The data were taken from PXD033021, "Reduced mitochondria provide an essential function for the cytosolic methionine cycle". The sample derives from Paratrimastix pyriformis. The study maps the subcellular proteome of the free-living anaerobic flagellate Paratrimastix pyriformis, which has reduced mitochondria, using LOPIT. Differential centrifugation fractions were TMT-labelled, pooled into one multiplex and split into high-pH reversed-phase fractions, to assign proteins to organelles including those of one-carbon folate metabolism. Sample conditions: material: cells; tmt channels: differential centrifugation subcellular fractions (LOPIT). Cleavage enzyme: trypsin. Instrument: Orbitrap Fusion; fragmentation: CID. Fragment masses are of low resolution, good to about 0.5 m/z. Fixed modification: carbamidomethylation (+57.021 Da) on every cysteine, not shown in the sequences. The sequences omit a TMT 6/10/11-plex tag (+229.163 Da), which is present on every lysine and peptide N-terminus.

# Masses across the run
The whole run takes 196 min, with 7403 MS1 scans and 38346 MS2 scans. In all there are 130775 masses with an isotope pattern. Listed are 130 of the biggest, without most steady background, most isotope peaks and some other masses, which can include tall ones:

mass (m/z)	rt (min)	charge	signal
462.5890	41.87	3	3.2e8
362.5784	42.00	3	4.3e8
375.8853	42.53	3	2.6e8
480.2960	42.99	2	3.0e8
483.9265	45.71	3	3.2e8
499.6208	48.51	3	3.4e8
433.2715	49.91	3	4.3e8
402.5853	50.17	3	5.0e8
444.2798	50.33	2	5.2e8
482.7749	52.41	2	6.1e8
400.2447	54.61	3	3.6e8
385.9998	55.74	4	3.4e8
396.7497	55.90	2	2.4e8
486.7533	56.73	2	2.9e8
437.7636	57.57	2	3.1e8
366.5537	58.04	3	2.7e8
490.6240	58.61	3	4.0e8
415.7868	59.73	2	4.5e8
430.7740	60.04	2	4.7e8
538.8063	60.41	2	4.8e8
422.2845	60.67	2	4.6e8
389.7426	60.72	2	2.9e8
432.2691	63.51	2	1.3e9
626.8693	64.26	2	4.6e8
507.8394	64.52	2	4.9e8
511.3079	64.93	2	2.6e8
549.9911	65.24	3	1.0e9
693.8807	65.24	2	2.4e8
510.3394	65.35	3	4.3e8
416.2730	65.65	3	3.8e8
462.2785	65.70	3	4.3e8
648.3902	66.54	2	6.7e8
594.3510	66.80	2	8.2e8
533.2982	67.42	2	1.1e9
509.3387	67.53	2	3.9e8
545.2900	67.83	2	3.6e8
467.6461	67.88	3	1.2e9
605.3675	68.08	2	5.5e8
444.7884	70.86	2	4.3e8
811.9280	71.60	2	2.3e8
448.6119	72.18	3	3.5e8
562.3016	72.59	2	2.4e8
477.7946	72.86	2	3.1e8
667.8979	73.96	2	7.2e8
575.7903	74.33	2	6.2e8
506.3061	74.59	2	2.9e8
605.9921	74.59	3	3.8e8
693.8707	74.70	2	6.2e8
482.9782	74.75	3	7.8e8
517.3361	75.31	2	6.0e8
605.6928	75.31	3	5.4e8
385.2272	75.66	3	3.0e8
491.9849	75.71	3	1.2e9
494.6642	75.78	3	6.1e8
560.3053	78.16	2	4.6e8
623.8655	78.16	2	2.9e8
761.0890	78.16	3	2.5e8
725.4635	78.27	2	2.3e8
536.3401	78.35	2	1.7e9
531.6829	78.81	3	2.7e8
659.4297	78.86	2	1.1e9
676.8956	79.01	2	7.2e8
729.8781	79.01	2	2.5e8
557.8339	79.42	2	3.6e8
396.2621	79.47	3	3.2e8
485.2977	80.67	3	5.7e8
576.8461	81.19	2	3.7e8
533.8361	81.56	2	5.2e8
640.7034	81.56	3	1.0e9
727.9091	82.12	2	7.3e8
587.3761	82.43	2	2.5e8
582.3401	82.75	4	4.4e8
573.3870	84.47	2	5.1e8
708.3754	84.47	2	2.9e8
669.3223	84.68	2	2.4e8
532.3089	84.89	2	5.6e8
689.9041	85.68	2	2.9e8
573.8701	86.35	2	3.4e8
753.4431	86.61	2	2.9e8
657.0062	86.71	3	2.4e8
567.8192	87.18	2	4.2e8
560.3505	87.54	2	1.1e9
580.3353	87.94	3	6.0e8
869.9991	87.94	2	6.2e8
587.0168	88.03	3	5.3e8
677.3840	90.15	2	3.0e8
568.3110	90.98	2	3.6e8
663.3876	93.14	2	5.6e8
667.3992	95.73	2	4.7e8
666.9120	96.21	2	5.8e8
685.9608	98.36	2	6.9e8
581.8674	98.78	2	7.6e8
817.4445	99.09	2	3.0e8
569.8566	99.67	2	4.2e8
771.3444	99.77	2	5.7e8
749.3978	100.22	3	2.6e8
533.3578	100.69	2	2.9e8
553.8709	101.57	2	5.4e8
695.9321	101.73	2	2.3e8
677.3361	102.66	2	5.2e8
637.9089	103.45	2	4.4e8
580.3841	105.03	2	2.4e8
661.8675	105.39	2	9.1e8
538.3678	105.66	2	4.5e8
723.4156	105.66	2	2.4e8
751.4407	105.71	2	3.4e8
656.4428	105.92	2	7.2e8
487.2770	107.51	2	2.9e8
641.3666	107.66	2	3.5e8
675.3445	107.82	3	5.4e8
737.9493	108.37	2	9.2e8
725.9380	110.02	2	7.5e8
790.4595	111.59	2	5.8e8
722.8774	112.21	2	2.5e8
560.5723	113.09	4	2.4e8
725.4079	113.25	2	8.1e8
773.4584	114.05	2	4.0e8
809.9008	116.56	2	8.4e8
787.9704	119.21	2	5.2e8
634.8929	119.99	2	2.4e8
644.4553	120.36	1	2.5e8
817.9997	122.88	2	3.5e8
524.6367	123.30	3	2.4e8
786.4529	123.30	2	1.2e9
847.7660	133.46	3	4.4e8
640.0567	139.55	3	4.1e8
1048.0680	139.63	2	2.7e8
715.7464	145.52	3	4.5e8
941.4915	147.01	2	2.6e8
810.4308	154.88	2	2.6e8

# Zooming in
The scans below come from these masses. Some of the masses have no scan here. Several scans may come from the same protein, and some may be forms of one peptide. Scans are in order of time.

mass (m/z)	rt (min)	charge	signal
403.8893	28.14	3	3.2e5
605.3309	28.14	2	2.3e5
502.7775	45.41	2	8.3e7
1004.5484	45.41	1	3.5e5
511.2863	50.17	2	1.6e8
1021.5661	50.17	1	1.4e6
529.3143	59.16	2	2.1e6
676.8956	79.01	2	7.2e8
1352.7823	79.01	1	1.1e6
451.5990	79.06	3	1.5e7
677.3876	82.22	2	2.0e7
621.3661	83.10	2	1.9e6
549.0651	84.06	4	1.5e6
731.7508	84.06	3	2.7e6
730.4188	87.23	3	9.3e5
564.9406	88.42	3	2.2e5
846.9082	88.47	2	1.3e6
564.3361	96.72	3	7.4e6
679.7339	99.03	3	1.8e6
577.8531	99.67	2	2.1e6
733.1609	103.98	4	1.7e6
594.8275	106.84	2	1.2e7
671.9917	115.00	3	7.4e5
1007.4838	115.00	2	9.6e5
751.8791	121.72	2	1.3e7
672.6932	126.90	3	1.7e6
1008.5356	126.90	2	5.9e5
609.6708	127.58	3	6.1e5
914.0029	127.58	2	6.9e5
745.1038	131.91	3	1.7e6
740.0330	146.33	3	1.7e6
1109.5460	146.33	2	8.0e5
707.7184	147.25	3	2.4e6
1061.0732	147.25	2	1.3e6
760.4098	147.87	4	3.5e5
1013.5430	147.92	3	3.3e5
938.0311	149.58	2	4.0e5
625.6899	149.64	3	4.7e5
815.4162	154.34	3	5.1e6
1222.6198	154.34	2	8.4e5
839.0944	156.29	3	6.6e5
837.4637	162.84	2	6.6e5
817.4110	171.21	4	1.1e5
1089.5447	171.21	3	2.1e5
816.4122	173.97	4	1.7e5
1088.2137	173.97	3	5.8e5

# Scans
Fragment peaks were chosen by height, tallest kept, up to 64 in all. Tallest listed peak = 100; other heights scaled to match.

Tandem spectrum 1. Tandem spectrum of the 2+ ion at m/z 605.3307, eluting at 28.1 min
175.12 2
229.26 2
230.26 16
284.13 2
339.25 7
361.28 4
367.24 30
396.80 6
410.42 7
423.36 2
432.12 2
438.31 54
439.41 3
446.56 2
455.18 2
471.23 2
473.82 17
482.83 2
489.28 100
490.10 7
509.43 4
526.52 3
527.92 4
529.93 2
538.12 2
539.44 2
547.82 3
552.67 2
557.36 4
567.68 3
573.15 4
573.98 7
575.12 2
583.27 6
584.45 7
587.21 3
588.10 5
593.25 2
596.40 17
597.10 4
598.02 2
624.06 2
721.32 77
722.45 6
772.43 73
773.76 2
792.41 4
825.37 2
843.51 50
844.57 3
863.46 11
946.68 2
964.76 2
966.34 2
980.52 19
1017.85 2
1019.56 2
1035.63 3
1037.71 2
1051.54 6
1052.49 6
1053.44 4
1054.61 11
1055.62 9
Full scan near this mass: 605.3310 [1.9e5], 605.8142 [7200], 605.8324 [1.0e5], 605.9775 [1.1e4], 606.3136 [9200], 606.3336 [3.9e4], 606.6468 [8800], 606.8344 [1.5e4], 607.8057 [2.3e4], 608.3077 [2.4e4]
Rank 1: HAPADAATAR [99%]
Source protein: WD40 repeat protein (PAPYR_4165, A0ABQ8UMS2)
Interpreted peaks: 489.28 = y5, 721.32 = b5, 772.43 = y8, 438.31 = b2, 843.51 = y9, 367.24 = b1, 473.82 = b8-18^2, 596.40 = precursor-18^2, 863.46 = b7, 410.42 = a2, 339.25 = a1, 490.10 = y5 M+1, 722.45 = b5 M+1, 792.41 = b6, 844.57 = y9 M+1, 1035.63 = b9, 587.21 = y6-17, 439.41 = b2 M+1, 825.37 = y9-18, 175.12 = y1, 471.23 = y5-18

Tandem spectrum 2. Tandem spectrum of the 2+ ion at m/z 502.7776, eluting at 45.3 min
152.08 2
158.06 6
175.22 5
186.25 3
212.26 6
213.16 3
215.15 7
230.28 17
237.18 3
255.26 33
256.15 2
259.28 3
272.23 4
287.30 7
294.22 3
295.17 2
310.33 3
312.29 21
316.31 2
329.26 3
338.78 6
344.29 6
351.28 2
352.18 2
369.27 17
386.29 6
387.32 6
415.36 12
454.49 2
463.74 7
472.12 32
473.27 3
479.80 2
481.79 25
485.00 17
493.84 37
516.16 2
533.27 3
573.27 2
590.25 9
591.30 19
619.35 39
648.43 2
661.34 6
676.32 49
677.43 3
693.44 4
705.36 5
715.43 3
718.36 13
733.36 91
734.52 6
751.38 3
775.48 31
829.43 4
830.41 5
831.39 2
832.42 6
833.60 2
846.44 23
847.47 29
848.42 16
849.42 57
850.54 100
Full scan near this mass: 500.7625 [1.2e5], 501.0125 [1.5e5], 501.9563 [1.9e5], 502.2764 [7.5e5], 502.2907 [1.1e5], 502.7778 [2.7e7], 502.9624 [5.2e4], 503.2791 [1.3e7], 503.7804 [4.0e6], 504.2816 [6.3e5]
Rank 1: GGAGFGGPR [99%]
Source protein: Small ribosomal subunit protein uS5 (PAPYR_3438, A0ABQ9YN29)
Interpreted peaks: 733.36 = b7, 676.32 = b6, 619.35 = b5, 493.84 = precursor-18^2, 472.12 = b4, 591.30 = a5, 369.27 = y4-17, 718.36 = y8, 415.36 = b3, 590.25 = y6, 386.29 = y4, 158.06 = y1-17, 344.29 = b2, 734.52 = b7 M+1, 661.34 = y7, 175.22 = y1, 705.36 = a7, 830.41 = b8, 272.23 = y2, 329.26 = y3, 715.43 = b7-18, 259.28 = a1, 677.43 = b6 M+1, 473.27 = b4 M+1, 533.27 = y5, 516.16 = y5-17, 831.39 = b8 M+1, 573.27 = y6-17

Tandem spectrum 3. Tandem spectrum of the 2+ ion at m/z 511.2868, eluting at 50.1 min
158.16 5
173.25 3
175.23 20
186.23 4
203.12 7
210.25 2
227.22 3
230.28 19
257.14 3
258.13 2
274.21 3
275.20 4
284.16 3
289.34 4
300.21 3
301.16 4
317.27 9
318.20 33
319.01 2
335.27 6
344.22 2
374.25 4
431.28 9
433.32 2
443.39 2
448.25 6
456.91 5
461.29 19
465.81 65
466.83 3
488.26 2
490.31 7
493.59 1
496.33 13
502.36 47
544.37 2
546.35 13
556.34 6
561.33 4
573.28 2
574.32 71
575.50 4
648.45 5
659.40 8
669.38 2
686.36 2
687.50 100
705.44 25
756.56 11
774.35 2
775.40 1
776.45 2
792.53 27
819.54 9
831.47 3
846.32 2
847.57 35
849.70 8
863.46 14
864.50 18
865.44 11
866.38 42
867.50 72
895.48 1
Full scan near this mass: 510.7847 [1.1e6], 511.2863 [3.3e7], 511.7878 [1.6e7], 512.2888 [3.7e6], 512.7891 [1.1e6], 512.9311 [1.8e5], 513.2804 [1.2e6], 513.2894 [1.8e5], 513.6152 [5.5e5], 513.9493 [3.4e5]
Rank 1: SGSIICR [99%]
Source protein: Small ribosomal subunit protein uS5 (PAPYR_3438, A0ABQ9YN29)
Interpreted peaks: 687.50 = b5, 574.32 = b4, 502.36 = precursor-18^2, 847.57 = b6, 318.20 = y2-17, 705.44 = y6, 175.23 = y1, 461.29 = b3, 819.54 = a6, 317.27 = b1, 431.28 = y3-17, 448.25 = y3, 556.34 = b4-18, 335.27 = y2, 648.45 = y5, 158.16 = y1-17, 289.34 = a1, 374.25 = b2, 575.50 = b4 M+1, 561.33 = y4, 433.32 = a3, 443.39 = b3-18

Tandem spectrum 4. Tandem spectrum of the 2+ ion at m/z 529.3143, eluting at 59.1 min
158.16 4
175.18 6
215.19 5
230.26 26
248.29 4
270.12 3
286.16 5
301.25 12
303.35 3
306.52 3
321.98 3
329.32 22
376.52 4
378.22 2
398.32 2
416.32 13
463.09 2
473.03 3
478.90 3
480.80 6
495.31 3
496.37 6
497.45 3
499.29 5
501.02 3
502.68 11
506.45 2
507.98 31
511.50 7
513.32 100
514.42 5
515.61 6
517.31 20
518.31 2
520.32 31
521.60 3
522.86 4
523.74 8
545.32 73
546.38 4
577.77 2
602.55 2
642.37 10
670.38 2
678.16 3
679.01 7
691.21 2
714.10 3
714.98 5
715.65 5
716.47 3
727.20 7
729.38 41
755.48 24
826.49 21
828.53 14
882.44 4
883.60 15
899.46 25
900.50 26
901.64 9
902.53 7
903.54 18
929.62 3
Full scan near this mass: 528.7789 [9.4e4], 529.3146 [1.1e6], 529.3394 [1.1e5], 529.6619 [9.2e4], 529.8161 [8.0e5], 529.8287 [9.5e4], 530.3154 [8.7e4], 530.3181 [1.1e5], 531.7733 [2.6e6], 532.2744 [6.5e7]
Rank 1: VSPELQR [98%]
Source protein: BRO1-like domain (PAPYR_250, A0ABQ8UWQ6)
Interpreted peaks: 513.32 = b3, 545.32 = y4, 729.38 = y6, 520.32 = precursor-18^2, 755.48 = b5, 329.32 = b1, 883.60 = b6, 416.32 = y3 or b2, 301.25 = a1, 642.37 = y5 or b4, 175.18 = y1, 286.16 = y2-17, 514.42 = b3 M+1, 546.38 = y4 M+1, 158.16 = y1-17, 495.31 = b3-18

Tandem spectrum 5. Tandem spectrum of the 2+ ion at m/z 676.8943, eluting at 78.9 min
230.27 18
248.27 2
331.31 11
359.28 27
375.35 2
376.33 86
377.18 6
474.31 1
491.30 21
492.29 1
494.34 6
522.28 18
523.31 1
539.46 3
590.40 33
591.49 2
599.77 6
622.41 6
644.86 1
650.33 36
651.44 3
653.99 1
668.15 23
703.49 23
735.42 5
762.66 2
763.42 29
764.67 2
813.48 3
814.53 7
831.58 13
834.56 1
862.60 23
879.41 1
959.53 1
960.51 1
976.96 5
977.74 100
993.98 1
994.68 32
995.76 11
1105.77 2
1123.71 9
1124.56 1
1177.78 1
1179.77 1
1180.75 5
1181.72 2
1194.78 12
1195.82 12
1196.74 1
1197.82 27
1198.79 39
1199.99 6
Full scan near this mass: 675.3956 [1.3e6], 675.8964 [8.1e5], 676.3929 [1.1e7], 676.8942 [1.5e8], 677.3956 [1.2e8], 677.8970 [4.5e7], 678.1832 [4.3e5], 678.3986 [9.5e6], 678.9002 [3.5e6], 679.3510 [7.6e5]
Rank 1: EYQIVDK [99%]
Source protein: Small ribosomal subunit protein uS5 (PAPYR_3438, A0ABQ9YN29)
Interpreted peaks: 977.74 = b6, 376.33 = y1, 650.33 = b3, 590.40 = y3, 994.68 = y6, 763.42 = b4, 359.28 = b1, 668.15 = precursor-18^2, 862.60 = b5, 703.49 = y4, 491.30 = y2, 522.28 = b2, 831.58 = y5, 331.31 = a1, 995.76 = y6 M+1, 814.53 = y5-17, 377.18 = y1 M+1, 622.41 = a3, 494.34 = a2, 735.42 = a4, 813.48 = y5-18, 651.44 = b3 M+1, 591.49 = y3 M+1, 492.29 = y2 M+1, 523.31 = b2 M+1, 959.53 = b6-18

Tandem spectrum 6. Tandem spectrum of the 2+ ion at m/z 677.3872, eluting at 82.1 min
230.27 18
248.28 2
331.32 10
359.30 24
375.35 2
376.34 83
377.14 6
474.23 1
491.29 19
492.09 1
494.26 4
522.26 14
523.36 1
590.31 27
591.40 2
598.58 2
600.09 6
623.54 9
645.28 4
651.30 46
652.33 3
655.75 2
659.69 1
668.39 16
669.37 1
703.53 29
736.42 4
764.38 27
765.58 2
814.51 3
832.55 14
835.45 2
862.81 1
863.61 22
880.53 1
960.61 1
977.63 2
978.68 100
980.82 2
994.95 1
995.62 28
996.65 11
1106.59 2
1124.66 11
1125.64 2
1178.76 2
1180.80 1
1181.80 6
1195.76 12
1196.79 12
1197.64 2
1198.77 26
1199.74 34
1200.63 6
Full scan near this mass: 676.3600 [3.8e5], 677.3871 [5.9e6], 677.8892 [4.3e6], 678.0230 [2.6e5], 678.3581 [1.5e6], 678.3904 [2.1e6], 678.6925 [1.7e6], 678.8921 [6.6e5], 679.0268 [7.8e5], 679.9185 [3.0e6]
Against scan 5, the neutral mass is about 0.99 Da heavier. The peaks in common include that scan's b1, b2, y1, y2, y3 and y4.
Rank 1: EYQ[+0.9840]IVDK [99%]
Source protein: Small ribosomal subunit protein uS5 (PAPYR_3438, A0ABQ9YN29)
Interpreted peaks: 978.68 = b6, 376.34 = y1, 651.30 = b3, 703.53 = y4, 995.62 = y6, 590.31 = y3, 764.38 = b4, 359.30 = b1, 863.61 = b5, 491.29 = y2, 668.39 = precursor-18^2, 522.26 = b2, 832.55 = y5, 996.65 = y6 M+1, 331.32 = a1, 623.54 = a3, 494.26 = a2, 736.42 = a4, 814.51 = y5-18, 652.33 = b3 M+1, 765.58 = b4 M+1, 591.40 = y3 M+1, 523.36 = b2 M+1, 492.09 = y2 M+1

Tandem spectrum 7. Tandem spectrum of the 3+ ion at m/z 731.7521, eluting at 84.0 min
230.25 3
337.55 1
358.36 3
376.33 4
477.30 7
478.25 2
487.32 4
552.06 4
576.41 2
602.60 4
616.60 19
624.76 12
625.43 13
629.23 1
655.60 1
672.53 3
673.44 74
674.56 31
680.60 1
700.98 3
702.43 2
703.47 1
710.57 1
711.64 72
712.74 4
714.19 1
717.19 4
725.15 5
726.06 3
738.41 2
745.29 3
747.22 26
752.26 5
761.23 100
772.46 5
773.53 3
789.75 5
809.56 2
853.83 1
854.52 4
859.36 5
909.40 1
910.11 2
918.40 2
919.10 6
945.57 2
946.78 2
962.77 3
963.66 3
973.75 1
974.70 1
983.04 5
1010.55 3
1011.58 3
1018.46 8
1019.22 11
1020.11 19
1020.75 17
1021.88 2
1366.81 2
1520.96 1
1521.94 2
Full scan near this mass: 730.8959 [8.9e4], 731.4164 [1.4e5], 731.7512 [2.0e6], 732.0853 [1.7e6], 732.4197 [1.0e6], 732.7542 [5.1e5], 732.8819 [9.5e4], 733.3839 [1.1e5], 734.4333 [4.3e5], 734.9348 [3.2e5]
Rank 1: QEEEKEW[+3.9949]VPVTK [90%]
Source protein: Small ribosomal subunit protein uS5 (PAPYR_3438, A0ABQ9YN29)
Interpreted peaks: 761.23 = b8^2, 673.44 = y4, 711.64 = b7^2, 674.56 = y4 M+1, 616.60 = b6^2, 477.30 = y2, 772.46 = y5, 789.75 = y9^2, 725.15 = y8^2, 552.06 = b5^2, 376.33 = y1, 487.32 = b2, 962.77 = y6, 773.53 = y5 M+1, 745.29 = b4, 963.66 = y6 M+1, 576.41 = y3, 945.57 = y6-17, 478.25 = y2 M+1

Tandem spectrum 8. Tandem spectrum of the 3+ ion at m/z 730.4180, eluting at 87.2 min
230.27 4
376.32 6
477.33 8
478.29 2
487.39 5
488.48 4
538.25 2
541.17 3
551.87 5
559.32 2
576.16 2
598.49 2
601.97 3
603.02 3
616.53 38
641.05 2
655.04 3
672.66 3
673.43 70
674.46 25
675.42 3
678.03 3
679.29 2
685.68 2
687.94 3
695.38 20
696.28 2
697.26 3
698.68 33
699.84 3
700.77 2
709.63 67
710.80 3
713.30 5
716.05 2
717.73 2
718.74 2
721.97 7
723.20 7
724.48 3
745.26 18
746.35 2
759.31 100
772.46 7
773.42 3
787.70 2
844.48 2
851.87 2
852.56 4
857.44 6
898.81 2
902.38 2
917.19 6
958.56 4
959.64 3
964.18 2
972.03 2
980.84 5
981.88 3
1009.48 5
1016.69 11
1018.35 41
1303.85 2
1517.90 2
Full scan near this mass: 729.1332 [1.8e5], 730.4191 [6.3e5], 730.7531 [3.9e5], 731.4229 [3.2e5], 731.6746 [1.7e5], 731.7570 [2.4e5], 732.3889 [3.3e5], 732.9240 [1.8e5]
Compared with scan 7, this peptide measures about 4.00 Da lighter. Recurring here: that scan's b2, b4, b5^2, b6^2, y1, y2, y4 and y5. Moved by the same mass, divided by the ion's charge: that scan's b7^2 to 709.63, b8^2 to 759.31, y6 to 958.56, y8^2 to 723.20, y9^2 to 787.70.
Rank 1: QEEEKEWVPVTK [99%]
Source protein: Small ribosomal subunit protein uS5 (PAPYR_3438, A0ABQ9YN29)
Interpreted peaks: 759.31 = b8^2, 673.43 = y4, 709.63 = b7^2, 616.53 = b6^2, 674.46 = y4 M+1, 745.26 = b4, 477.33 = y2, 772.46 = y5, 723.20 = y8^2, 376.32 = y1, 487.39 = b2, 551.87 = b5^2, 958.56 = y6, 773.42 = y5 M+1, 724.48 = precursor-18^3, 559.32 = y3-17, 746.35 = b4 M+1, 478.29 = y2 M+1, 787.70 = y9^2

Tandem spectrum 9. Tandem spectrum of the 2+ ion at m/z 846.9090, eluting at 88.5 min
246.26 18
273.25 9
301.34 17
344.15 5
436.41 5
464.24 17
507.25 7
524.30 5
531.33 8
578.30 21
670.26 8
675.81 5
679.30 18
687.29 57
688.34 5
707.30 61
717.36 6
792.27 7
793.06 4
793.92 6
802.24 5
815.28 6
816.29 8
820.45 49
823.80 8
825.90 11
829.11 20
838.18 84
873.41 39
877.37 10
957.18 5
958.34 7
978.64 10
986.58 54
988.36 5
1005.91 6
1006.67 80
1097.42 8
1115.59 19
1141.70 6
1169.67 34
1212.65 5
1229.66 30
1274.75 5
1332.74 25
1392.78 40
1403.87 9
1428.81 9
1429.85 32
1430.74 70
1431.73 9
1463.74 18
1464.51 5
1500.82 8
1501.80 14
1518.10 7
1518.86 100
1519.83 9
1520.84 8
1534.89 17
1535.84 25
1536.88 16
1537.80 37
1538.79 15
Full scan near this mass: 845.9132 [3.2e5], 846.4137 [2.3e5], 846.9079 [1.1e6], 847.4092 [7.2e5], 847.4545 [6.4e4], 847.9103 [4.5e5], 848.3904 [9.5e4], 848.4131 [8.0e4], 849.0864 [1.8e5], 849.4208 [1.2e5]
Rank 1: AYNEIGEYYADR [99%]
Source protein: WD40 repeat protein (PAPYR_4165, A0ABQ8UMS2)
Interpreted peaks: 1518.86 = b11, 838.18 = precursor-18^2, 1006.67 = b7, 707.30 = b4, 687.29 = y5, 986.58 = y8, 820.45 = b5, 1392.78 = y11, 873.41 = y7, 1169.67 = b8, 1229.66 = y10, 1332.74 = b9, 578.30 = b3, 1115.59 = y9, 679.30 = a4, 464.24 = b2, 301.34 = b1, 1501.80 = b11-17, 978.64 = a7, 877.37 = b6, 1519.83 = b11 M+1, 273.25 = a1 or y2-17, 1403.87 = b10, 1500.82 = b11-18, 816.29 = y6, 670.26 = y5-17, 1097.42 = y9-18, 507.25 = y4-17, 1141.70 = a8, 344.15 = y3-17, 688.34 = y5 M+1, 436.41 = a2, 1212.65 = y10-17, 524.30 = y4

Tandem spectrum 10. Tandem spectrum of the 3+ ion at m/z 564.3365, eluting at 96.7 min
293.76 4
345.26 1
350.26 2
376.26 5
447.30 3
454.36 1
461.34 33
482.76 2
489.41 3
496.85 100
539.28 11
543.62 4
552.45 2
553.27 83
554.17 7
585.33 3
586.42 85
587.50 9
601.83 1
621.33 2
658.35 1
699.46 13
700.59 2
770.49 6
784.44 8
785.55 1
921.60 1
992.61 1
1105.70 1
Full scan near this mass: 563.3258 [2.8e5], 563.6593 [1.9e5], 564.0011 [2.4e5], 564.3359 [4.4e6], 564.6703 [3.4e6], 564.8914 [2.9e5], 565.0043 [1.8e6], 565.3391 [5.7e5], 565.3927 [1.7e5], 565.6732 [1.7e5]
Rank 1: DIYYHALPIK [99%]
Source protein: Small ribosomal subunit protein uS5 (PAPYR_3438, A0ABQ9YN29)
Interpreted peaks: 496.85 = b6^2, 586.42 = y3, 553.27 = b7^2, 461.34 = b5^2, 699.46 = y4, 587.50 = y3 M+1, 784.44 = b4, 770.49 = y5, 376.26 = y1, 293.76 = y3^2, 489.41 = y2, 621.33 = b3, 700.59 = y4 M+1, 785.55 = b4 M+1

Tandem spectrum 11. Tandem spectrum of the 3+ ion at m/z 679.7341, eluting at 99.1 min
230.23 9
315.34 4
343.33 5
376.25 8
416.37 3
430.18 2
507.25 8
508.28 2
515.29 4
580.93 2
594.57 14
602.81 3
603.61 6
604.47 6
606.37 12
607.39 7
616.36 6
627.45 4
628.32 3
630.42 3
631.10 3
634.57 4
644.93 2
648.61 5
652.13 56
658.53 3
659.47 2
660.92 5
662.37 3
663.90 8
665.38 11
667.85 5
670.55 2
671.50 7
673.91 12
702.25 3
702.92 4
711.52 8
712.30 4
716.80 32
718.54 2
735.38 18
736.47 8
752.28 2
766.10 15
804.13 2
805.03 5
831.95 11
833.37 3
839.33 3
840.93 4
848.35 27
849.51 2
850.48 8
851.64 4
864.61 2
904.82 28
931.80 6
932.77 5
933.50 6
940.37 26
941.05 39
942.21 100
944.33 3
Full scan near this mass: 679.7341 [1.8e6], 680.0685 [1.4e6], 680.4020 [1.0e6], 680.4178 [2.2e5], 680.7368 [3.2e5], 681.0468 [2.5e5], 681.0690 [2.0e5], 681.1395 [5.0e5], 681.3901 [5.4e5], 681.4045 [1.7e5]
Rank 1: LSGETLKDEVMK [99%]
Source protein: Small ribosomal subunit protein uS5 (PAPYR_3438, A0ABQ9YN29)
Interpreted peaks: 652.13 = b8^2, 716.80 = b9^2, 848.35 = y11^2, 735.38 = y4, 766.10 = b10^2, 594.57 = b7^2, 673.91 = precursor-18^3, 606.37 = y3, 831.95 = b11^2, 376.25 = y1, 711.52 = y8^2, 507.25 = y2, 736.47 = y4 M+1, 850.48 = y5, 616.36 = b4, 604.47 = y6^2, 660.92 = y7^2, 343.33 = b1, 851.64 = y5 M+1, 833.37 = y5-17, 508.28 = y2 M+1, 430.18 = b2

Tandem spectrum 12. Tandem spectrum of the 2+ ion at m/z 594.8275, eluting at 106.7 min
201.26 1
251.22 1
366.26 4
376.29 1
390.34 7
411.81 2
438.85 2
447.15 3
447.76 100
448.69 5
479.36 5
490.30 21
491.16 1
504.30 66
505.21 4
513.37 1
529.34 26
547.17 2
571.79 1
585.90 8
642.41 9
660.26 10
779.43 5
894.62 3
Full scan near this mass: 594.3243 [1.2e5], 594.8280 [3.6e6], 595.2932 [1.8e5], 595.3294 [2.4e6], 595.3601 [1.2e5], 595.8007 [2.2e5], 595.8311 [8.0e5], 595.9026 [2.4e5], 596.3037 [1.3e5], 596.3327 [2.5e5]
Rank 1: IADLHDIY [99%]
Source protein: Small ribosomal subunit protein uS5 (PAPYR_3438, A0ABQ9YN29)
Interpreted peaks: 447.76 = b6^2, 504.30 = b7^2, 529.34 = b3, 660.26 = y5, 642.41 = b4, 585.90 = precursor-18^2, 390.34 = b5^2, 779.43 = b5, 894.62 = b6

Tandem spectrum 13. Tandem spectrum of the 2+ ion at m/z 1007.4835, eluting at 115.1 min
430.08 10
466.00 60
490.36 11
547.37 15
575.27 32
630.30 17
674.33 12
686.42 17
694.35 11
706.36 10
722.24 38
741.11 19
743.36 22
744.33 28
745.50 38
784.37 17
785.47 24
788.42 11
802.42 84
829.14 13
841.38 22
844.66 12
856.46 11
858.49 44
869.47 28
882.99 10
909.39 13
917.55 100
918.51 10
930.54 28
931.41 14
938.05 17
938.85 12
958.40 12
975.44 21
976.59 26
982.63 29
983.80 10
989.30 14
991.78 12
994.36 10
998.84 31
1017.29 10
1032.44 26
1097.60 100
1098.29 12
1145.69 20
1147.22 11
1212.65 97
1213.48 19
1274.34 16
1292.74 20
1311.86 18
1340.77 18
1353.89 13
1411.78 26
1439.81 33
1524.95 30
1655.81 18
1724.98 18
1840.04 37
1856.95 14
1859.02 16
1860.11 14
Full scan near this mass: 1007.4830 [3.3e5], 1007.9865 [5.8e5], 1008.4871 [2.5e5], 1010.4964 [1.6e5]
Rank 1: ESEFFIDDQAIAEDR [99%]
Source protein: WD40 repeat protein (PAPYR_4165, A0ABQ8UMS2)
Interpreted peaks: 917.55 = y8, 1097.60 = b7, 1212.65 = b8, 802.42 = y7, 1840.04 = b14, 1439.81 = y12, 575.27 = b3, 998.84 = precursor-18^2, 1524.95 = b11, 982.63 = b6, 869.47 = b5, 1411.78 = b10, 1032.44 = y9, 1292.74 = y11, 1145.69 = y10, 1213.48 = b8 M+1, 1340.77 = b9, 1724.98 = b13, 1655.81 = y14, 547.37 = a3, 674.33 = y6, 490.36 = y4, 918.51 = y8 M+1, 983.80 = b6 M+1

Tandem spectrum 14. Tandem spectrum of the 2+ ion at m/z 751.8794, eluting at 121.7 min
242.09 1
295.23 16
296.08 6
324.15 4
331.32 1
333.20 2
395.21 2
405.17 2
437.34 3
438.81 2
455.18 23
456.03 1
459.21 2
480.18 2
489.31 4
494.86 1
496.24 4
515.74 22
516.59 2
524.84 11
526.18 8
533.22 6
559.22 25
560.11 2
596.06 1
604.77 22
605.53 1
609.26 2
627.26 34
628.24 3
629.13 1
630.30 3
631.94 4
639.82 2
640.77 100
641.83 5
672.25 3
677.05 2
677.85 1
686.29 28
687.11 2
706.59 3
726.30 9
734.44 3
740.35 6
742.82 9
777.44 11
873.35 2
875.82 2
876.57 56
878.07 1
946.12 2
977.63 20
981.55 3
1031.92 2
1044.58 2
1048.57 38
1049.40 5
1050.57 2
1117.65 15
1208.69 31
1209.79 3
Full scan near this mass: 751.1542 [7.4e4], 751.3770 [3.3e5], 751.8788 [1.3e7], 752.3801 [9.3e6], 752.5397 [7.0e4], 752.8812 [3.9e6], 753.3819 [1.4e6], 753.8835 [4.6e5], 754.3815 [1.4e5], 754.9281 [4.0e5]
Rank 1: TQGNFVTACYL [99%]
Source protein: Small ribosomal subunit protein uS5 (PAPYR_3438, A0ABQ9YN29)
Interpreted peaks: 876.57 = b6, 1048.57 = b8, 627.26 = y5, 1208.69 = b9, 455.18 = y3, 977.63 = b7, 295.23 = y2, 777.44 = b5, 726.30 = y6, 742.82 = precursor-18^2, 526.18 = y4, 1049.40 = b8 M+1, 437.34 = y3-18, 630.30 = b4, 1209.79 = b9 M+1, 628.24 = y5 M+1, 459.21 = b2, 609.26 = y5-18, 1044.58 = y9, 456.03 = y3 M+1

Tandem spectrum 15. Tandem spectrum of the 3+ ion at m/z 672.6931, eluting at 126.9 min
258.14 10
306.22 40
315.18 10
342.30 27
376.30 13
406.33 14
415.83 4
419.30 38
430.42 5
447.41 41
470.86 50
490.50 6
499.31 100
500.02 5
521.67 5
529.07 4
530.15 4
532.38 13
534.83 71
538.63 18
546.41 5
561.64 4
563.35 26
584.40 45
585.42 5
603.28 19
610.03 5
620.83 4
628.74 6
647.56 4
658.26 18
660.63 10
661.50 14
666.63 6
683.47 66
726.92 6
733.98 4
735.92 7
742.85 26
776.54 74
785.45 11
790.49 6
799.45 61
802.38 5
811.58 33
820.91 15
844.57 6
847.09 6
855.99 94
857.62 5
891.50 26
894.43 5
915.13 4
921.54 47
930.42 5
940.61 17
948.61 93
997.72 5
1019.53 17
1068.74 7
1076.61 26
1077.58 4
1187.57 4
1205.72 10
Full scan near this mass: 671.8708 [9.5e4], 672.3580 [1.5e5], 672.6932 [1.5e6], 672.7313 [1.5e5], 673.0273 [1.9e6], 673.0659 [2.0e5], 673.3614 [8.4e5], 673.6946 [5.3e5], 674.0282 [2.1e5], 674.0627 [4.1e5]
Rank 1: VAALVQEGAGDDELLMR [99%]
Source protein: WD40 repeat protein (PAPYR_4165, A0ABQ8UMS2)
Interpreted peaks: 499.31 = b8^2, 855.99 = b15^2, 948.61 = y8, 776.54 = y6, 534.83 = b9^2, 683.47 = b5, 799.45 = b14^2, 470.86 = b7^2, 921.54 = b16^2, 584.40 = b4, 306.22 = y2, 419.30 = y3, 811.58 = b6, 342.30 = b5^2, 1076.61 = y10, 563.35 = b10^2, 742.85 = b13^2, 891.50 = y7, 603.28 = y11^2, 658.26 = y12-18^2, 538.63 = y10^2, 940.61 = b7, 1019.53 = y9, 406.33 = b6^2, 661.50 = y5, 532.38 = y4, 1205.72 = y11, 1068.74 = b9, 847.09 = b15-18^2, 844.57 = y16^2, 790.49 = b14-18^2, 490.50 = b8-18^2, 997.72 = b8, 585.42 = b4 M+1, 620.83 = b11^2, 733.98 = b13-18^2, 1187.57 = y11-18, 1077.58 = y10 M+1

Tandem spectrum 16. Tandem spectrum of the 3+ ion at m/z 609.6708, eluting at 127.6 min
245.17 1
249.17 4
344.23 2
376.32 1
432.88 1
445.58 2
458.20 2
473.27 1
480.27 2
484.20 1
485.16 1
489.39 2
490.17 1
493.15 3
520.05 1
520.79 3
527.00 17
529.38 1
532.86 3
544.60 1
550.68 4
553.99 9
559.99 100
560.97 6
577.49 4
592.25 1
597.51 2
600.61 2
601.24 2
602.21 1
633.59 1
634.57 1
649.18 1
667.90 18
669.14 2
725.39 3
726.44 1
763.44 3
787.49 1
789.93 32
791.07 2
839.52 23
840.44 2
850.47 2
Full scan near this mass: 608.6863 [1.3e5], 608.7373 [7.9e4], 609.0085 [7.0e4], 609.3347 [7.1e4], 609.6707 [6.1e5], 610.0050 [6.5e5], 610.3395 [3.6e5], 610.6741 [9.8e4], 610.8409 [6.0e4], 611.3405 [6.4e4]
Rank 1: FLSGETLKDEVM [99%]
Source protein: Small ribosomal subunit protein uS5 (PAPYR_3438, A0ABQ9YN29)
Interpreted peaks: 789.93 = b10^2, 839.52 = b11^2, 667.90 = b8^2, 249.17 = y2, 577.49 = b3, 725.39 = b9^2, 493.15 = y4, 532.86 = y7^2, 763.44 = b5, 850.47 = y5, 489.39 = b7^2, 597.51 = y8^2

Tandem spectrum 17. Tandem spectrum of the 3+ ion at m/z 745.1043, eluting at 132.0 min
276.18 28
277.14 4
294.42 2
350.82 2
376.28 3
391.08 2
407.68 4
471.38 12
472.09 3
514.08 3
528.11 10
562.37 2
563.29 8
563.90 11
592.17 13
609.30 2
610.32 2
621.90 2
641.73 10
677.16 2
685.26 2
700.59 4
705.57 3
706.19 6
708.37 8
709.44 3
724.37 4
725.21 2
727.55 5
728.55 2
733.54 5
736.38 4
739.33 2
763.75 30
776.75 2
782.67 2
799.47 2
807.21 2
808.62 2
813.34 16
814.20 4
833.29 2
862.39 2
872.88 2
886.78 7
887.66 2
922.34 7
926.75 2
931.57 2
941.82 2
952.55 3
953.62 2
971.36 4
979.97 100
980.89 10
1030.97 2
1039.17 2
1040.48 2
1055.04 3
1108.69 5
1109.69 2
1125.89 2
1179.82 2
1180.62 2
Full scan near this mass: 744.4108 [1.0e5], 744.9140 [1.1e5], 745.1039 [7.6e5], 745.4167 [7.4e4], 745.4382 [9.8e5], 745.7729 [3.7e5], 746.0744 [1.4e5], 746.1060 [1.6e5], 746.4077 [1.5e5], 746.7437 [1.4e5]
Rank 1: KLLQLAGVEDVFAN[+0.9840]TR [99%]
Source protein: Small ribosomal subunit protein uS5 (PAPYR_3438, A0ABQ9YN29)
Interpreted peaks: 979.97 = b14^2, 763.75 = b10^2, 276.18 = y2, 813.34 = b11^2, 592.17 = b7^2 or y5-17, 471.38 = b4^2, 641.73 = b8^2, 528.11 = b5^2, 708.37 = y6, 922.34 = b13^2, 886.78 = b12^2, 706.19 = b9^2, 700.59 = b2, 709.44 = y6 M+1, 952.55 = y8, 941.82 = b4, 294.42 = b1^2, 1125.89 = b6, 350.82 = b2^2, 391.08 = y3, 953.62 = y8 M+1

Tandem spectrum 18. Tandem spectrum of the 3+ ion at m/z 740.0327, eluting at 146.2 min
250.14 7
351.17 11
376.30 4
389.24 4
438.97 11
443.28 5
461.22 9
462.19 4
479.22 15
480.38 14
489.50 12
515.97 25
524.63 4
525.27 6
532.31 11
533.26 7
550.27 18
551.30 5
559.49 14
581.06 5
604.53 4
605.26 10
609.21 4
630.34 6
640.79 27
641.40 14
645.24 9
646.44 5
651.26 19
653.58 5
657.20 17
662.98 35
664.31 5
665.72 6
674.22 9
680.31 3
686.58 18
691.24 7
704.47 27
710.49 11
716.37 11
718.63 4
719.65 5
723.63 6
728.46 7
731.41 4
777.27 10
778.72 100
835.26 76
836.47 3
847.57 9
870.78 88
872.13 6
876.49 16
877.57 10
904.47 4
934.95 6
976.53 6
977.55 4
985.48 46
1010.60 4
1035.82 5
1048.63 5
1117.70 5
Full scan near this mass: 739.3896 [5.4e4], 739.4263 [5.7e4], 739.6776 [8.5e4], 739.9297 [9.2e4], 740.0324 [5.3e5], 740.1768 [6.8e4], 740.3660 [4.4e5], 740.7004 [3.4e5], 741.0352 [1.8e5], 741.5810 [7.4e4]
Against scan 14, the neutral mass is about 715.33 Da heavier. Recurring here: scan 14's b4, b6 and b8. Shifted by that mass: scan 14's y2 to 1010.60 (y9 here).
Rank 1: TQGNFVTACYLALAQTCA [99%]
Source protein: Small ribosomal subunit protein uS5 (PAPYR_3438, A0ABQ9YN29)
Interpreted peaks: 778.72 = b12^2, 870.78 = b14^2, 835.26 = b13^2, 985.48 = b16^2, 662.98 = y12-18^2, 550.27 = y5, 686.58 = b10^2, 876.49 = b6, 479.22 = y4, 489.50 = b7^2, 351.17 = y3, 532.31 = y5-18, 438.97 = b6^2, 716.37 = y7-18, 877.57 = b6 M+1, 605.26 = b9^2, 645.24 = y6-18, 847.57 = y8, 461.22 = y4-18, 250.14 = y2, 630.34 = b4, 551.30 = y5 M+1, 1048.63 = b8, 646.44 = y6-18 M+1, 1010.60 = y9

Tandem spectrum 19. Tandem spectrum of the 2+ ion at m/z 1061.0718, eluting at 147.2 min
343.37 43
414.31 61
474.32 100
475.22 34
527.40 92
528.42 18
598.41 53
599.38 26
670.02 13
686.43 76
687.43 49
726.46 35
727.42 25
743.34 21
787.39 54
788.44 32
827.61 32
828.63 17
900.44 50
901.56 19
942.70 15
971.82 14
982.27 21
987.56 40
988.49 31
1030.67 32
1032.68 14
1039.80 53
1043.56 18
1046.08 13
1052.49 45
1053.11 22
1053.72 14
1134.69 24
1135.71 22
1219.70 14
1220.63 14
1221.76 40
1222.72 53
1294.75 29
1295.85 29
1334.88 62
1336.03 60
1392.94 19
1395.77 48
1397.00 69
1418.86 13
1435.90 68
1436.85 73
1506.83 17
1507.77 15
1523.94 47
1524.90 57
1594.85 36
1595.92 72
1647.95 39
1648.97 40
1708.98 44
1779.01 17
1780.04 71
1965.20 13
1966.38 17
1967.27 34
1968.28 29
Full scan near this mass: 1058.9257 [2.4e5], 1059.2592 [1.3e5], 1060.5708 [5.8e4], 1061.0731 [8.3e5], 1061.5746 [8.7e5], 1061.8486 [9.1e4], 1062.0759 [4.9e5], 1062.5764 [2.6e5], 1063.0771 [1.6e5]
Rank 1: LALAQTCAYLTPDLWR [99%]
Source protein: Small ribosomal subunit protein uS5 (PAPYR_3438, A0ABQ9YN29)
Interpreted peaks: 474.32 = y3, 527.40 = b3, 686.43 = y5, 1436.85 = b11 M+1, 1435.90 = b11, 1334.88 = b10, 414.31 = b2, 1336.03 = b10 M+1, 787.39 = y6, 598.41 = b4, 900.44 = y7, 1395.77 = y11, 1523.94 = y12, 1052.49 = precursor-18^2, 343.37 = b1, 1648.97 = b13 M+1, 1221.76 = b9, 987.56 = b7, 1647.95 = b13, 1594.85 = y13, 726.46 = b5, 475.22 = y3 M+1, 827.61 = b6, 788.44 = y6 M+1, 988.49 = b7 M+1, 1294.75 = y10, 1295.85 = y10 M+1, 599.38 = b4 M+1, 1134.69 = y9, 1135.71 = y9 M+1, 901.56 = y7 M+1, 528.42 = b3 M+1, 1779.01 = y15, 1506.83 = y12-17, 828.63 = b6 M+1, 1507.77 = y12-17 M+1, 1418.86 = b11-17

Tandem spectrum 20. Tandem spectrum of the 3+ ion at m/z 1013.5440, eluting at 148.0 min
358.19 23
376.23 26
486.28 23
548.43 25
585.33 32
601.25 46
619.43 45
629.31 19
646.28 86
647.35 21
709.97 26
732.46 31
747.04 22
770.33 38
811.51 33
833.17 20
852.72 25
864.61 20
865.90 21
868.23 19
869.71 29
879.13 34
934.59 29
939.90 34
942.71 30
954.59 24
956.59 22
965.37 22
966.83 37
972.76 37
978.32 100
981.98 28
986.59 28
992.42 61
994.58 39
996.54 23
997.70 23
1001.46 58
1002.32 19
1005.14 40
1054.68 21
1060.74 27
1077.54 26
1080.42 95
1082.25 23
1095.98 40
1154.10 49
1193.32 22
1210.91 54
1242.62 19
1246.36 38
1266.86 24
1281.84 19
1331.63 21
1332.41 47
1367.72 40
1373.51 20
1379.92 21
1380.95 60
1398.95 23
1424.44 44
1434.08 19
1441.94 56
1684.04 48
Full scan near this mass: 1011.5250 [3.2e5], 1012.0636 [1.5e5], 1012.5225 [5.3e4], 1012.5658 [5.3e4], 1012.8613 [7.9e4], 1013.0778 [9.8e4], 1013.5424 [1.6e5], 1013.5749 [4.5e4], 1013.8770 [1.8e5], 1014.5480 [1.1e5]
Rank 1: KAPFEM[+15.9949]TPYQEFTDFLAATK [99%]
Source protein: Small ribosomal subunit protein uS5 (PAPYR_3438, A0ABQ9YN29)
Interpreted peaks: 1080.42 = b14^2, 1210.91 = b16^2, 1154.10 = b15^2, 1332.41 = b19^2, 619.43 = y4, 994.58 = y7, 770.33 = b9^2, 1246.36 = b17^2, 972.76 = b12^2, 732.46 = y5, 376.23 = y1, 1077.54 = y8-18, 548.43 = y3, 358.19 = y1-18, 1242.62 = y9, 1281.84 = b18^2

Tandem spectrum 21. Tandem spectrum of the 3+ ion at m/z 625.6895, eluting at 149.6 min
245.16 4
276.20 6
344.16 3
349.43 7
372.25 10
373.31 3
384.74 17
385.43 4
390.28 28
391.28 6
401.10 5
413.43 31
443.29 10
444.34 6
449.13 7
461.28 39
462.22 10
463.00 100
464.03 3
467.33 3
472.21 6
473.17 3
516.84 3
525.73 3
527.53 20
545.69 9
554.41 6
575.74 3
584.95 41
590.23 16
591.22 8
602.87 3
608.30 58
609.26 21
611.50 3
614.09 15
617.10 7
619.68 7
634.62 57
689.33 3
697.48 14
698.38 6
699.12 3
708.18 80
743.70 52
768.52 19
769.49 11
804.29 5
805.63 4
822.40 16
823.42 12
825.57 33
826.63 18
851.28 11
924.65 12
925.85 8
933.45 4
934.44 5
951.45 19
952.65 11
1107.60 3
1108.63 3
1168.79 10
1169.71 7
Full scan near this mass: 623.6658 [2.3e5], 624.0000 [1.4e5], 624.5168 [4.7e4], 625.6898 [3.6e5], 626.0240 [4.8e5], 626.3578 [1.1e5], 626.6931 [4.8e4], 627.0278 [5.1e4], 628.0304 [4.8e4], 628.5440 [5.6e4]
Relative to scan 17, the neutral mass is about 358.24 Da lighter. Shared peaks include that scan's y2. Shifted by that mass, divided by the ion's charge: scan 17's b8^2 to 463.00 (b7^2 here), b9^2 to 527.53 (b8^2 here), b10^2 to 584.95 (b9^2 here), b11^2 to 634.62 (b10^2 here), b13^2 to 743.70 (b12^2 here).
Rank 1: LLQLAGVEDVFANTR [99%]
Source protein: Small ribosomal subunit protein uS5 (PAPYR_3438, A0ABQ9YN29)
Interpreted peaks: 463.00 = b7^2, 708.18 = b11^2, 608.30 = y5, 634.62 = b10^2, 743.70 = b12^2, 584.95 = b9^2, 461.28 = y4, 825.57 = b6, 413.43 = b6^2, 390.28 = y3, 609.26 = y5 M+1, 527.53 = b8^2, 768.52 = b5, 951.45 = y8, 826.63 = b6 M+1, 384.74 = b5^2, 822.40 = y7, 590.23 = y11^2 or y5-18, 697.48 = b4, 924.65 = b7, 952.65 = y8 M+1, 851.28 = b14^2, 769.49 = b5 M+1, 1168.79 = b9, 443.29 = y4-18, 462.22 = y4 M+1, 372.25 = y3-18, 1169.71 = b9 M+1, 391.28 = y3 M+1, 276.20 = y2, 554.41 = y10^2, 698.38 = b4 M+1, 934.44 = y8-17, 933.45 = y8-18, 525.73 = y9^2, 373.31 = y3-18 M+1, 1107.60 = y10, 467.33 = y8-18^2, 689.33 = y6-18, 1108.63 = y10 M+1

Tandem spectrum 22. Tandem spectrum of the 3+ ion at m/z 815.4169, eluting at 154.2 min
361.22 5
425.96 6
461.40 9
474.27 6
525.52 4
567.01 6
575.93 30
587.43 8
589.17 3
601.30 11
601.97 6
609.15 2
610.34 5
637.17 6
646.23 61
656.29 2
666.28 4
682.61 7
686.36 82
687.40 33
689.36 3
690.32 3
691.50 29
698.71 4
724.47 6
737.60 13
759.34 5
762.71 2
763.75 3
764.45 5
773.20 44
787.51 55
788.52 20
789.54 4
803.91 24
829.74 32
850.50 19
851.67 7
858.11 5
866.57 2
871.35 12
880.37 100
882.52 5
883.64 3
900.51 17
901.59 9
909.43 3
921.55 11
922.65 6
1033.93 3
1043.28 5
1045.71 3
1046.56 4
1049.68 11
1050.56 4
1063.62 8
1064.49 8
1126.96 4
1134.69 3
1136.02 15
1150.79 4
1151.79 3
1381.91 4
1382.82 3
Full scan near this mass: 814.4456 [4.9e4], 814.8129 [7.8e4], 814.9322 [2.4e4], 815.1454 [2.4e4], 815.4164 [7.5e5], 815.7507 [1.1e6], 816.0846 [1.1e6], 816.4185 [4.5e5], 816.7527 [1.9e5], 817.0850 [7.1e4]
Compared with scan 19, this peptide measures about 323.10 Da heavier. The peaks in common include scan 19's y3, y5, y6, y7 and y9. Shifted by that mass: that scan's b1 to 666.28 (b3 here), b2 to 737.60 (b4 here), b3 to 850.50 (b5 here), b4 to 921.55 (b6 here), b5 to 1049.68 (b7 here).
Rank 1: CYLALAQTCAYLTPDLWR [99%]
Source protein: Small ribosomal subunit protein uS5 (PAPYR_3438, A0ABQ9YN29)
Interpreted peaks: 880.37 = b13^2, 686.36 = y5, 787.51 = y6, 773.20 = b11^2, 687.40 = y5 M+1, 829.74 = b12^2, 575.93 = b8^2, 691.50 = b10^2, 788.52 = y6 M+1, 850.50 = b5, 900.51 = y7, 1136.02 = b17^2, 737.60 = b4, 871.35 = b13-18^2 or b13-17^2, 1049.68 = b7, 921.55 = b6, 461.40 = b6^2, 901.59 = y7 M+1, 1063.62 = y8, 851.67 = b5 M+1, 474.27 = y3, 922.65 = b6 M+1, 361.22 = y2, 882.52 = y7-18, 1050.56 = b7 M+1, 1150.79 = b8, 666.28 = b3, 1046.56 = y8-17, 1134.69 = y9, 1151.79 = b8 M+1, 883.64 = y7-18 M+1

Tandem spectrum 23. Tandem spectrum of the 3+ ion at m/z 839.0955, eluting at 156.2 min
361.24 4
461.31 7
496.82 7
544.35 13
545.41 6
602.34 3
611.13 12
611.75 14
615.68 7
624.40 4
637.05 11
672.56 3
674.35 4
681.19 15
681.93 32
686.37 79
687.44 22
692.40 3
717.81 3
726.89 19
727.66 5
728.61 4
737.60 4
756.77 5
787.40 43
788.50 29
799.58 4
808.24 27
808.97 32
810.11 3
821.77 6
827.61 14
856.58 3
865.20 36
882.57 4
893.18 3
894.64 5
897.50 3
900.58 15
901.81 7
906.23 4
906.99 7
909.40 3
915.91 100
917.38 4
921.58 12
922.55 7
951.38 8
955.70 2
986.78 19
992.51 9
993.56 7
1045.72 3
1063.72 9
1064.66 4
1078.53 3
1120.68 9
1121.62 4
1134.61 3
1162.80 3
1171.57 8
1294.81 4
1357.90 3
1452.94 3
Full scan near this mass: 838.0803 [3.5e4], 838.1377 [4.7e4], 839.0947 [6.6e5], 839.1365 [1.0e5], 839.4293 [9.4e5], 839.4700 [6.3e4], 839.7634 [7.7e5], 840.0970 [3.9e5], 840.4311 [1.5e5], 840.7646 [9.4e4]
Relative to scan 22, the neutral mass is about 71.04 Da heavier. Recurring here: scan 22's y2, y5, y6, y7, y8 and y9. Shifted by that mass, divided by the ion's charge: that scan's b5 to 921.58 (b6 here), b6 to 992.51 (b7 here), b7 to 1120.68 (b8 here), b8^2 to 611.75 (b9^2 here), b10^2 to 726.89 (b11^2 here).
Rank 1: ACYLALAQTCAYLTPDLWR [99%]
Source protein: Small ribosomal subunit protein uS5 (PAPYR_3438, A0ABQ9YN29)
Interpreted peaks: 915.91 = b14^2, 686.37 = y5, 787.40 = y6, 865.20 = b13^2, 808.24 = b12^2, 687.44 = y5 M+1, 726.89 = b11^2, 900.58 = y7, 611.75 = b9^2, 921.58 = b6, 1063.72 = y8, 992.51 = b7, 1120.68 = b8, 1171.57 = b18^2, 922.55 = b6 M+1, 461.31 = b2, 993.56 = b7 M+1, 882.57 = y7-18, 1064.66 = y8 M+1, 361.24 = y2, 1121.62 = b8 M+1, 624.40 = b3, 602.34 = b9-18^2, 1134.61 = y9

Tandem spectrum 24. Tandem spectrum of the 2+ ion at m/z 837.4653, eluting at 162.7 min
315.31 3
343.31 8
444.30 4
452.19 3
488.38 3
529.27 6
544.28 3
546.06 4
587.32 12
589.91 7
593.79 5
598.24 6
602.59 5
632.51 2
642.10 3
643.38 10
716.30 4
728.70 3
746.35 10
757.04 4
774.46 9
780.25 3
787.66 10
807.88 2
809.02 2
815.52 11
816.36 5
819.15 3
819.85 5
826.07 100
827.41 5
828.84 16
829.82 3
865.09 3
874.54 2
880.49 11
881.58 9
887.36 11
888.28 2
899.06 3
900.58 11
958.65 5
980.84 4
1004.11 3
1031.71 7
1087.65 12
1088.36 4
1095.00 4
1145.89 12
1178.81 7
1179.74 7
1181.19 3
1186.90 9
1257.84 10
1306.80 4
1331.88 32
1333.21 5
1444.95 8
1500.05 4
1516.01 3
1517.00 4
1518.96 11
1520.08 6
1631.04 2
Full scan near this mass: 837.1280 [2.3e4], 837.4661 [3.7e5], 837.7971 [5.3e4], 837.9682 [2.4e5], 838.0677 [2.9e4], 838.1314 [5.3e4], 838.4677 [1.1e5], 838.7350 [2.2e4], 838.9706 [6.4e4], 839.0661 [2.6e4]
Rank 1: LWNMLAEVALER [99%]
Source protein: WD40 repeat protein (PAPYR_4165, A0ABQ8UMS2)
Interpreted peaks: 1331.88 = y11, 828.84 = precursor-18^2, 587.32 = y5, 1087.65 = b7, 1145.89 = y10, 887.36 = b5, 900.58 = y8, 787.66 = y7, 643.38 = b3, 1257.84 = b9, 746.35 = a4, 1186.90 = b8, 774.46 = b4, 343.31 = b1, 1031.71 = y9, 529.27 = b2, 958.65 = b6, 1500.05 = b11, 488.38 = y4, 315.31 = a1, 888.28 = b5 M+1

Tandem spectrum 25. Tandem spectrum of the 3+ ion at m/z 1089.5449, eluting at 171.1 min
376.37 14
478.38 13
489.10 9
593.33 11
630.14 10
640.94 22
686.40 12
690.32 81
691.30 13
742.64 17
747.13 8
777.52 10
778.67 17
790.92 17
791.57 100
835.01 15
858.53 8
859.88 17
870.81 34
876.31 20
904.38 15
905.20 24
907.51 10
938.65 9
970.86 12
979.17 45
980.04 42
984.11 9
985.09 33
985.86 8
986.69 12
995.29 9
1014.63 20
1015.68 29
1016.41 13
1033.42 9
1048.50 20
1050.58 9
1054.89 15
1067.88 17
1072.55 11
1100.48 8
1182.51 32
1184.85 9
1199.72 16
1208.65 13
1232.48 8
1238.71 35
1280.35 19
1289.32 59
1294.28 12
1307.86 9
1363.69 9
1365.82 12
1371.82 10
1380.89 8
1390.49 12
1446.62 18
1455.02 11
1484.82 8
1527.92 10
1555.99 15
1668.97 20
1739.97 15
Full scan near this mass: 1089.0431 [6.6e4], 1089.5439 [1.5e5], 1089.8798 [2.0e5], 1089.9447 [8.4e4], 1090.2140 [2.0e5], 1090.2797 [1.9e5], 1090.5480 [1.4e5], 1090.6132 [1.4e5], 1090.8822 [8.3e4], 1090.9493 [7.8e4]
Compared with scan 18, this peptide measures about 1048.54 Da heavier. Shared peaks include that scan's b4, b6, b8, b13^2, b14^2 and b16^2.
Rank 1: TQGNFVTACYLALAQTCAYLTPDLW[+3.9949]R [85%]
Source protein: Small ribosomal subunit protein uS5 (PAPYR_3438, A0ABQ9YN29)
Interpreted peaks: 791.57 = y6, 690.32 = y5, 1289.32 = b21^2, 1238.71 = b20^2, 870.81 = b14^2, 985.09 = b16^2, 1182.51 = b19^2, 876.31 = b6, 1048.50 = b8, 1668.97 = b13, 835.01 = b13^2, 1739.97 = b14, 904.38 = y7, 478.38 = y3, 691.30 = y5 M+1, 1208.65 = b9, 593.33 = y4, 777.52 = b5, 1371.82 = b10, 630.14 = b4, 1050.58 = y8-17, 1484.82 = b11, 1100.48 = b18^2, 858.53 = b6-18

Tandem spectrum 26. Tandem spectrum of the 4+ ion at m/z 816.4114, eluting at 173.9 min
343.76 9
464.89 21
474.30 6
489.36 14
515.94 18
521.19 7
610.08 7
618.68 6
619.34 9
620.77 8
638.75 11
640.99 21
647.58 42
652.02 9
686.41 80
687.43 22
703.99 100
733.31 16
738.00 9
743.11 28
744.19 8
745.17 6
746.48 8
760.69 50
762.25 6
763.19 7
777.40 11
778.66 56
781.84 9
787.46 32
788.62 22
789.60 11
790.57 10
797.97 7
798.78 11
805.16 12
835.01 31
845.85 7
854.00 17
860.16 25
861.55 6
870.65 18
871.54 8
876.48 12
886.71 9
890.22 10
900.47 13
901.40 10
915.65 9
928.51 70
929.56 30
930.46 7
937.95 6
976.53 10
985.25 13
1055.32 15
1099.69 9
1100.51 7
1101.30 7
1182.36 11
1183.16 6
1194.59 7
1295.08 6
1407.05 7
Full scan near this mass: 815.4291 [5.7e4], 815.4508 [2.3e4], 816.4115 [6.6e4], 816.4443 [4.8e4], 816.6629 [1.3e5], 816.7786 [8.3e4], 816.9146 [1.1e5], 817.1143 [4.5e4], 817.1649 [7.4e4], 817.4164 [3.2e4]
Against scan 25, the neutral mass is about 4.00 Da lighter. Shared peaks include that scan's b5, b6, b13^2, b14^2, b16^2 and b19^2. Moved by the same mass: that scan's y3 to 474.30, y5 to 686.41, y6 to 787.46, y7 to 900.47.
Rank 1: TQGNFVTACYLALAQTCAYLTPDLWR [90%]
Source protein: Small ribosomal subunit protein uS5 (PAPYR_3438, A0ABQ9YN29)
Interpreted peaks: 686.41 = y5, 778.66 = b12^2, 787.46 = y6, 835.01 = b13^2, 743.11 = b11^2, 687.43 = y5 M+1, 870.65 = b14^2, 489.36 = b7^2, 900.47 = y7, 985.25 = b16^2, 876.48 = b6, 1182.36 = b19^2, 777.40 = b5, 890.22 = y15^2, 343.76 = y5^2, 797.97 = y13^2, 861.55 = b14-18^2, 474.30 = y3

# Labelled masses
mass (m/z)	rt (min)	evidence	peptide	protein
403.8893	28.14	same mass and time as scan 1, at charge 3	HAPADAATAR	WD40 repeat protein (A0ABQ8UMS2)
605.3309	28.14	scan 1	HAPADAATAR	WD40 repeat protein (A0ABQ8UMS2)
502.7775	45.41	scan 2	GGAGFGGPR	Small ribosomal subunit protein uS5 (A0ABQ9YN29)
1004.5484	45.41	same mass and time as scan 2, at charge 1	GGAGFGGPR	Small ribosomal subunit protein uS5 (A0ABQ9YN29)
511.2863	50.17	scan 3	SGSIICR	Small ribosomal subunit protein uS5 (A0ABQ9YN29)
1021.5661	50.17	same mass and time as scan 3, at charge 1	SGSIICR	Small ribosomal subunit protein uS5 (A0ABQ9YN29)
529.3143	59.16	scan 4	VSPELQR	BRO1-like domain (A0ABQ8UWQ6)
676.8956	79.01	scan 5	EYQIVDK	Small ribosomal subunit protein uS5 (A0ABQ9YN29)
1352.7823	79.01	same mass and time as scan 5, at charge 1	EYQIVDK	Small ribosomal subunit protein uS5 (A0ABQ9YN29)
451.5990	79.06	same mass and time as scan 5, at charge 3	EYQIVDK	Small ribosomal subunit protein uS5 (A0ABQ9YN29)
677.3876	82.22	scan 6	EYQ[+0.9840]IVDK	Small ribosomal subunit protein uS5 (A0ABQ9YN29)
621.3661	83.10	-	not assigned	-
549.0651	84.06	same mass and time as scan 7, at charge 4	QEEEKEW[+3.9949]VPVTK	Small ribosomal subunit protein uS5 (A0ABQ9YN29)
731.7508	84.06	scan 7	QEEEKEW[+3.9949]VPVTK	Small ribosomal subunit protein uS5 (A0ABQ9YN29)
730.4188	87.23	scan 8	QEEEKEWVPVTK	Small ribosomal subunit protein uS5 (A0ABQ9YN29)
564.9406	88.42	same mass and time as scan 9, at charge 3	AYNEIGEYYADR	WD40 repeat protein (A0ABQ8UMS2)
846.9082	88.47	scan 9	AYNEIGEYYADR	WD40 repeat protein (A0ABQ8UMS2)
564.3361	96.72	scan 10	DIYYHALPIK	Small ribosomal subunit protein uS5 (A0ABQ9YN29)
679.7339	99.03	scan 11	LSGETLKDEVMK	Small ribosomal subunit protein uS5 (A0ABQ9YN29)
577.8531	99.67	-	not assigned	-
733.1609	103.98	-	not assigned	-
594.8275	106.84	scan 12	IADLHDIY	Small ribosomal subunit protein uS5 (A0ABQ9YN29)
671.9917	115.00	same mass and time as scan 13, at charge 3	ESEFFIDDQAIAEDR	WD40 repeat protein (A0ABQ8UMS2)
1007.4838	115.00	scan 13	ESEFFIDDQAIAEDR	WD40 repeat protein (A0ABQ8UMS2)
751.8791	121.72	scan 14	TQGNFVTACYL	Small ribosomal subunit protein uS5 (A0ABQ9YN29)
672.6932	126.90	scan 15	VAALVQEGAGDDELLMR	WD40 repeat protein (A0ABQ8UMS2)
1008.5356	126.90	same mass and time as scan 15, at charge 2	VAALVQEGAGDDELLMR	WD40 repeat protein (A0ABQ8UMS2)
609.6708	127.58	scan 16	FLSGETLKDEVM	Small ribosomal subunit protein uS5 (A0ABQ9YN29)
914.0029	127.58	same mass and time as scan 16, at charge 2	FLSGETLKDEVM	Small ribosomal subunit protein uS5 (A0ABQ9YN29)
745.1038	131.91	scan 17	KLLQLAGVEDVFAN[+0.9840]TR	Small ribosomal subunit protein uS5 (A0ABQ9YN29)
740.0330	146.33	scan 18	TQGNFVTACYLALAQTCA	Small ribosomal subunit protein uS5 (A0ABQ9YN29)
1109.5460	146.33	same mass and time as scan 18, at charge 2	TQGNFVTACYLALAQTCA	Small ribosomal subunit protein uS5 (A0ABQ9YN29)
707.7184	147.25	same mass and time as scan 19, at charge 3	LALAQTCAYLTPDLWR	Small ribosomal subunit protein uS5 (A0ABQ9YN29)
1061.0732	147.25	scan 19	LALAQTCAYLTPDLWR	Small ribosomal subunit protein uS5 (A0ABQ9YN29)
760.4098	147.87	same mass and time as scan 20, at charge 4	KAPFEM[+15.9949]TPYQEFTDFLAATK	Small ribosomal subunit protein uS5 (A0ABQ9YN29)
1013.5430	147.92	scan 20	KAPFEM[+15.9949]TPYQEFTDFLAATK	Small ribosomal subunit protein uS5 (A0ABQ9YN29)
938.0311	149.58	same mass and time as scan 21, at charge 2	LLQLAGVEDVFANTR	Small ribosomal subunit protein uS5 (A0ABQ9YN29)
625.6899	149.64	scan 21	LLQLAGVEDVFANTR	Small ribosomal subunit protein uS5 (A0ABQ9YN29)
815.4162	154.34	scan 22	CYLALAQTCAYLTPDLWR	Small ribosomal subunit protein uS5 (A0ABQ9YN29)
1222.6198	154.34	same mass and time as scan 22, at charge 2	CYLALAQTCAYLTPDLWR	Small ribosomal subunit protein uS5 (A0ABQ9YN29)
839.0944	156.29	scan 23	ACYLALAQTCAYLTPDLWR	Small ribosomal subunit protein uS5 (A0ABQ9YN29)
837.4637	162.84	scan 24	LWNMLAEVALER	WD40 repeat protein (A0ABQ8UMS2)
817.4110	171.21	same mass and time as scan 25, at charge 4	TQGNFVTACYLALAQTCAYLTPDLW[+3.9949]R	Small ribosomal subunit protein uS5 (A0ABQ9YN29)
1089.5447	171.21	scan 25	TQGNFVTACYLALAQTCAYLTPDLW[+3.9949]R	Small ribosomal subunit protein uS5 (A0ABQ9YN29)
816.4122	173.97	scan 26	TQGNFVTACYLALAQTCAYLTPDLWR	Small ribosomal subunit protein uS5 (A0ABQ9YN29)
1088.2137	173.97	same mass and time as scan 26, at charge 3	TQGNFVTACYLALAQTCAYLTPDLWR	Small ribosomal subunit protein uS5 (A0ABQ9YN29)

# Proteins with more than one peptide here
- Scans 1, 9, 13, 15 and 24: 5 peptides of WD40 repeat protein (PAPYR_4165, A0ABQ8UMS2). These scans cover residues 23-37, 247-258, 332-360 and 746-755 of its 827 residues.
- Scans 2, 3, 5, 6, 7, 8, 10, 11, 12, 14, 16, 17, 18, 19, 20, 21, 22, 23, 25 and 26: 17 peptides of Small ribosomal subunit protein uS5 (PAPYR_3438, A0ABQ9YN29). These scans cover residues 12-20, 44-55, 65-99, 179-185, 203-218 and 223-268 of its 270 residues.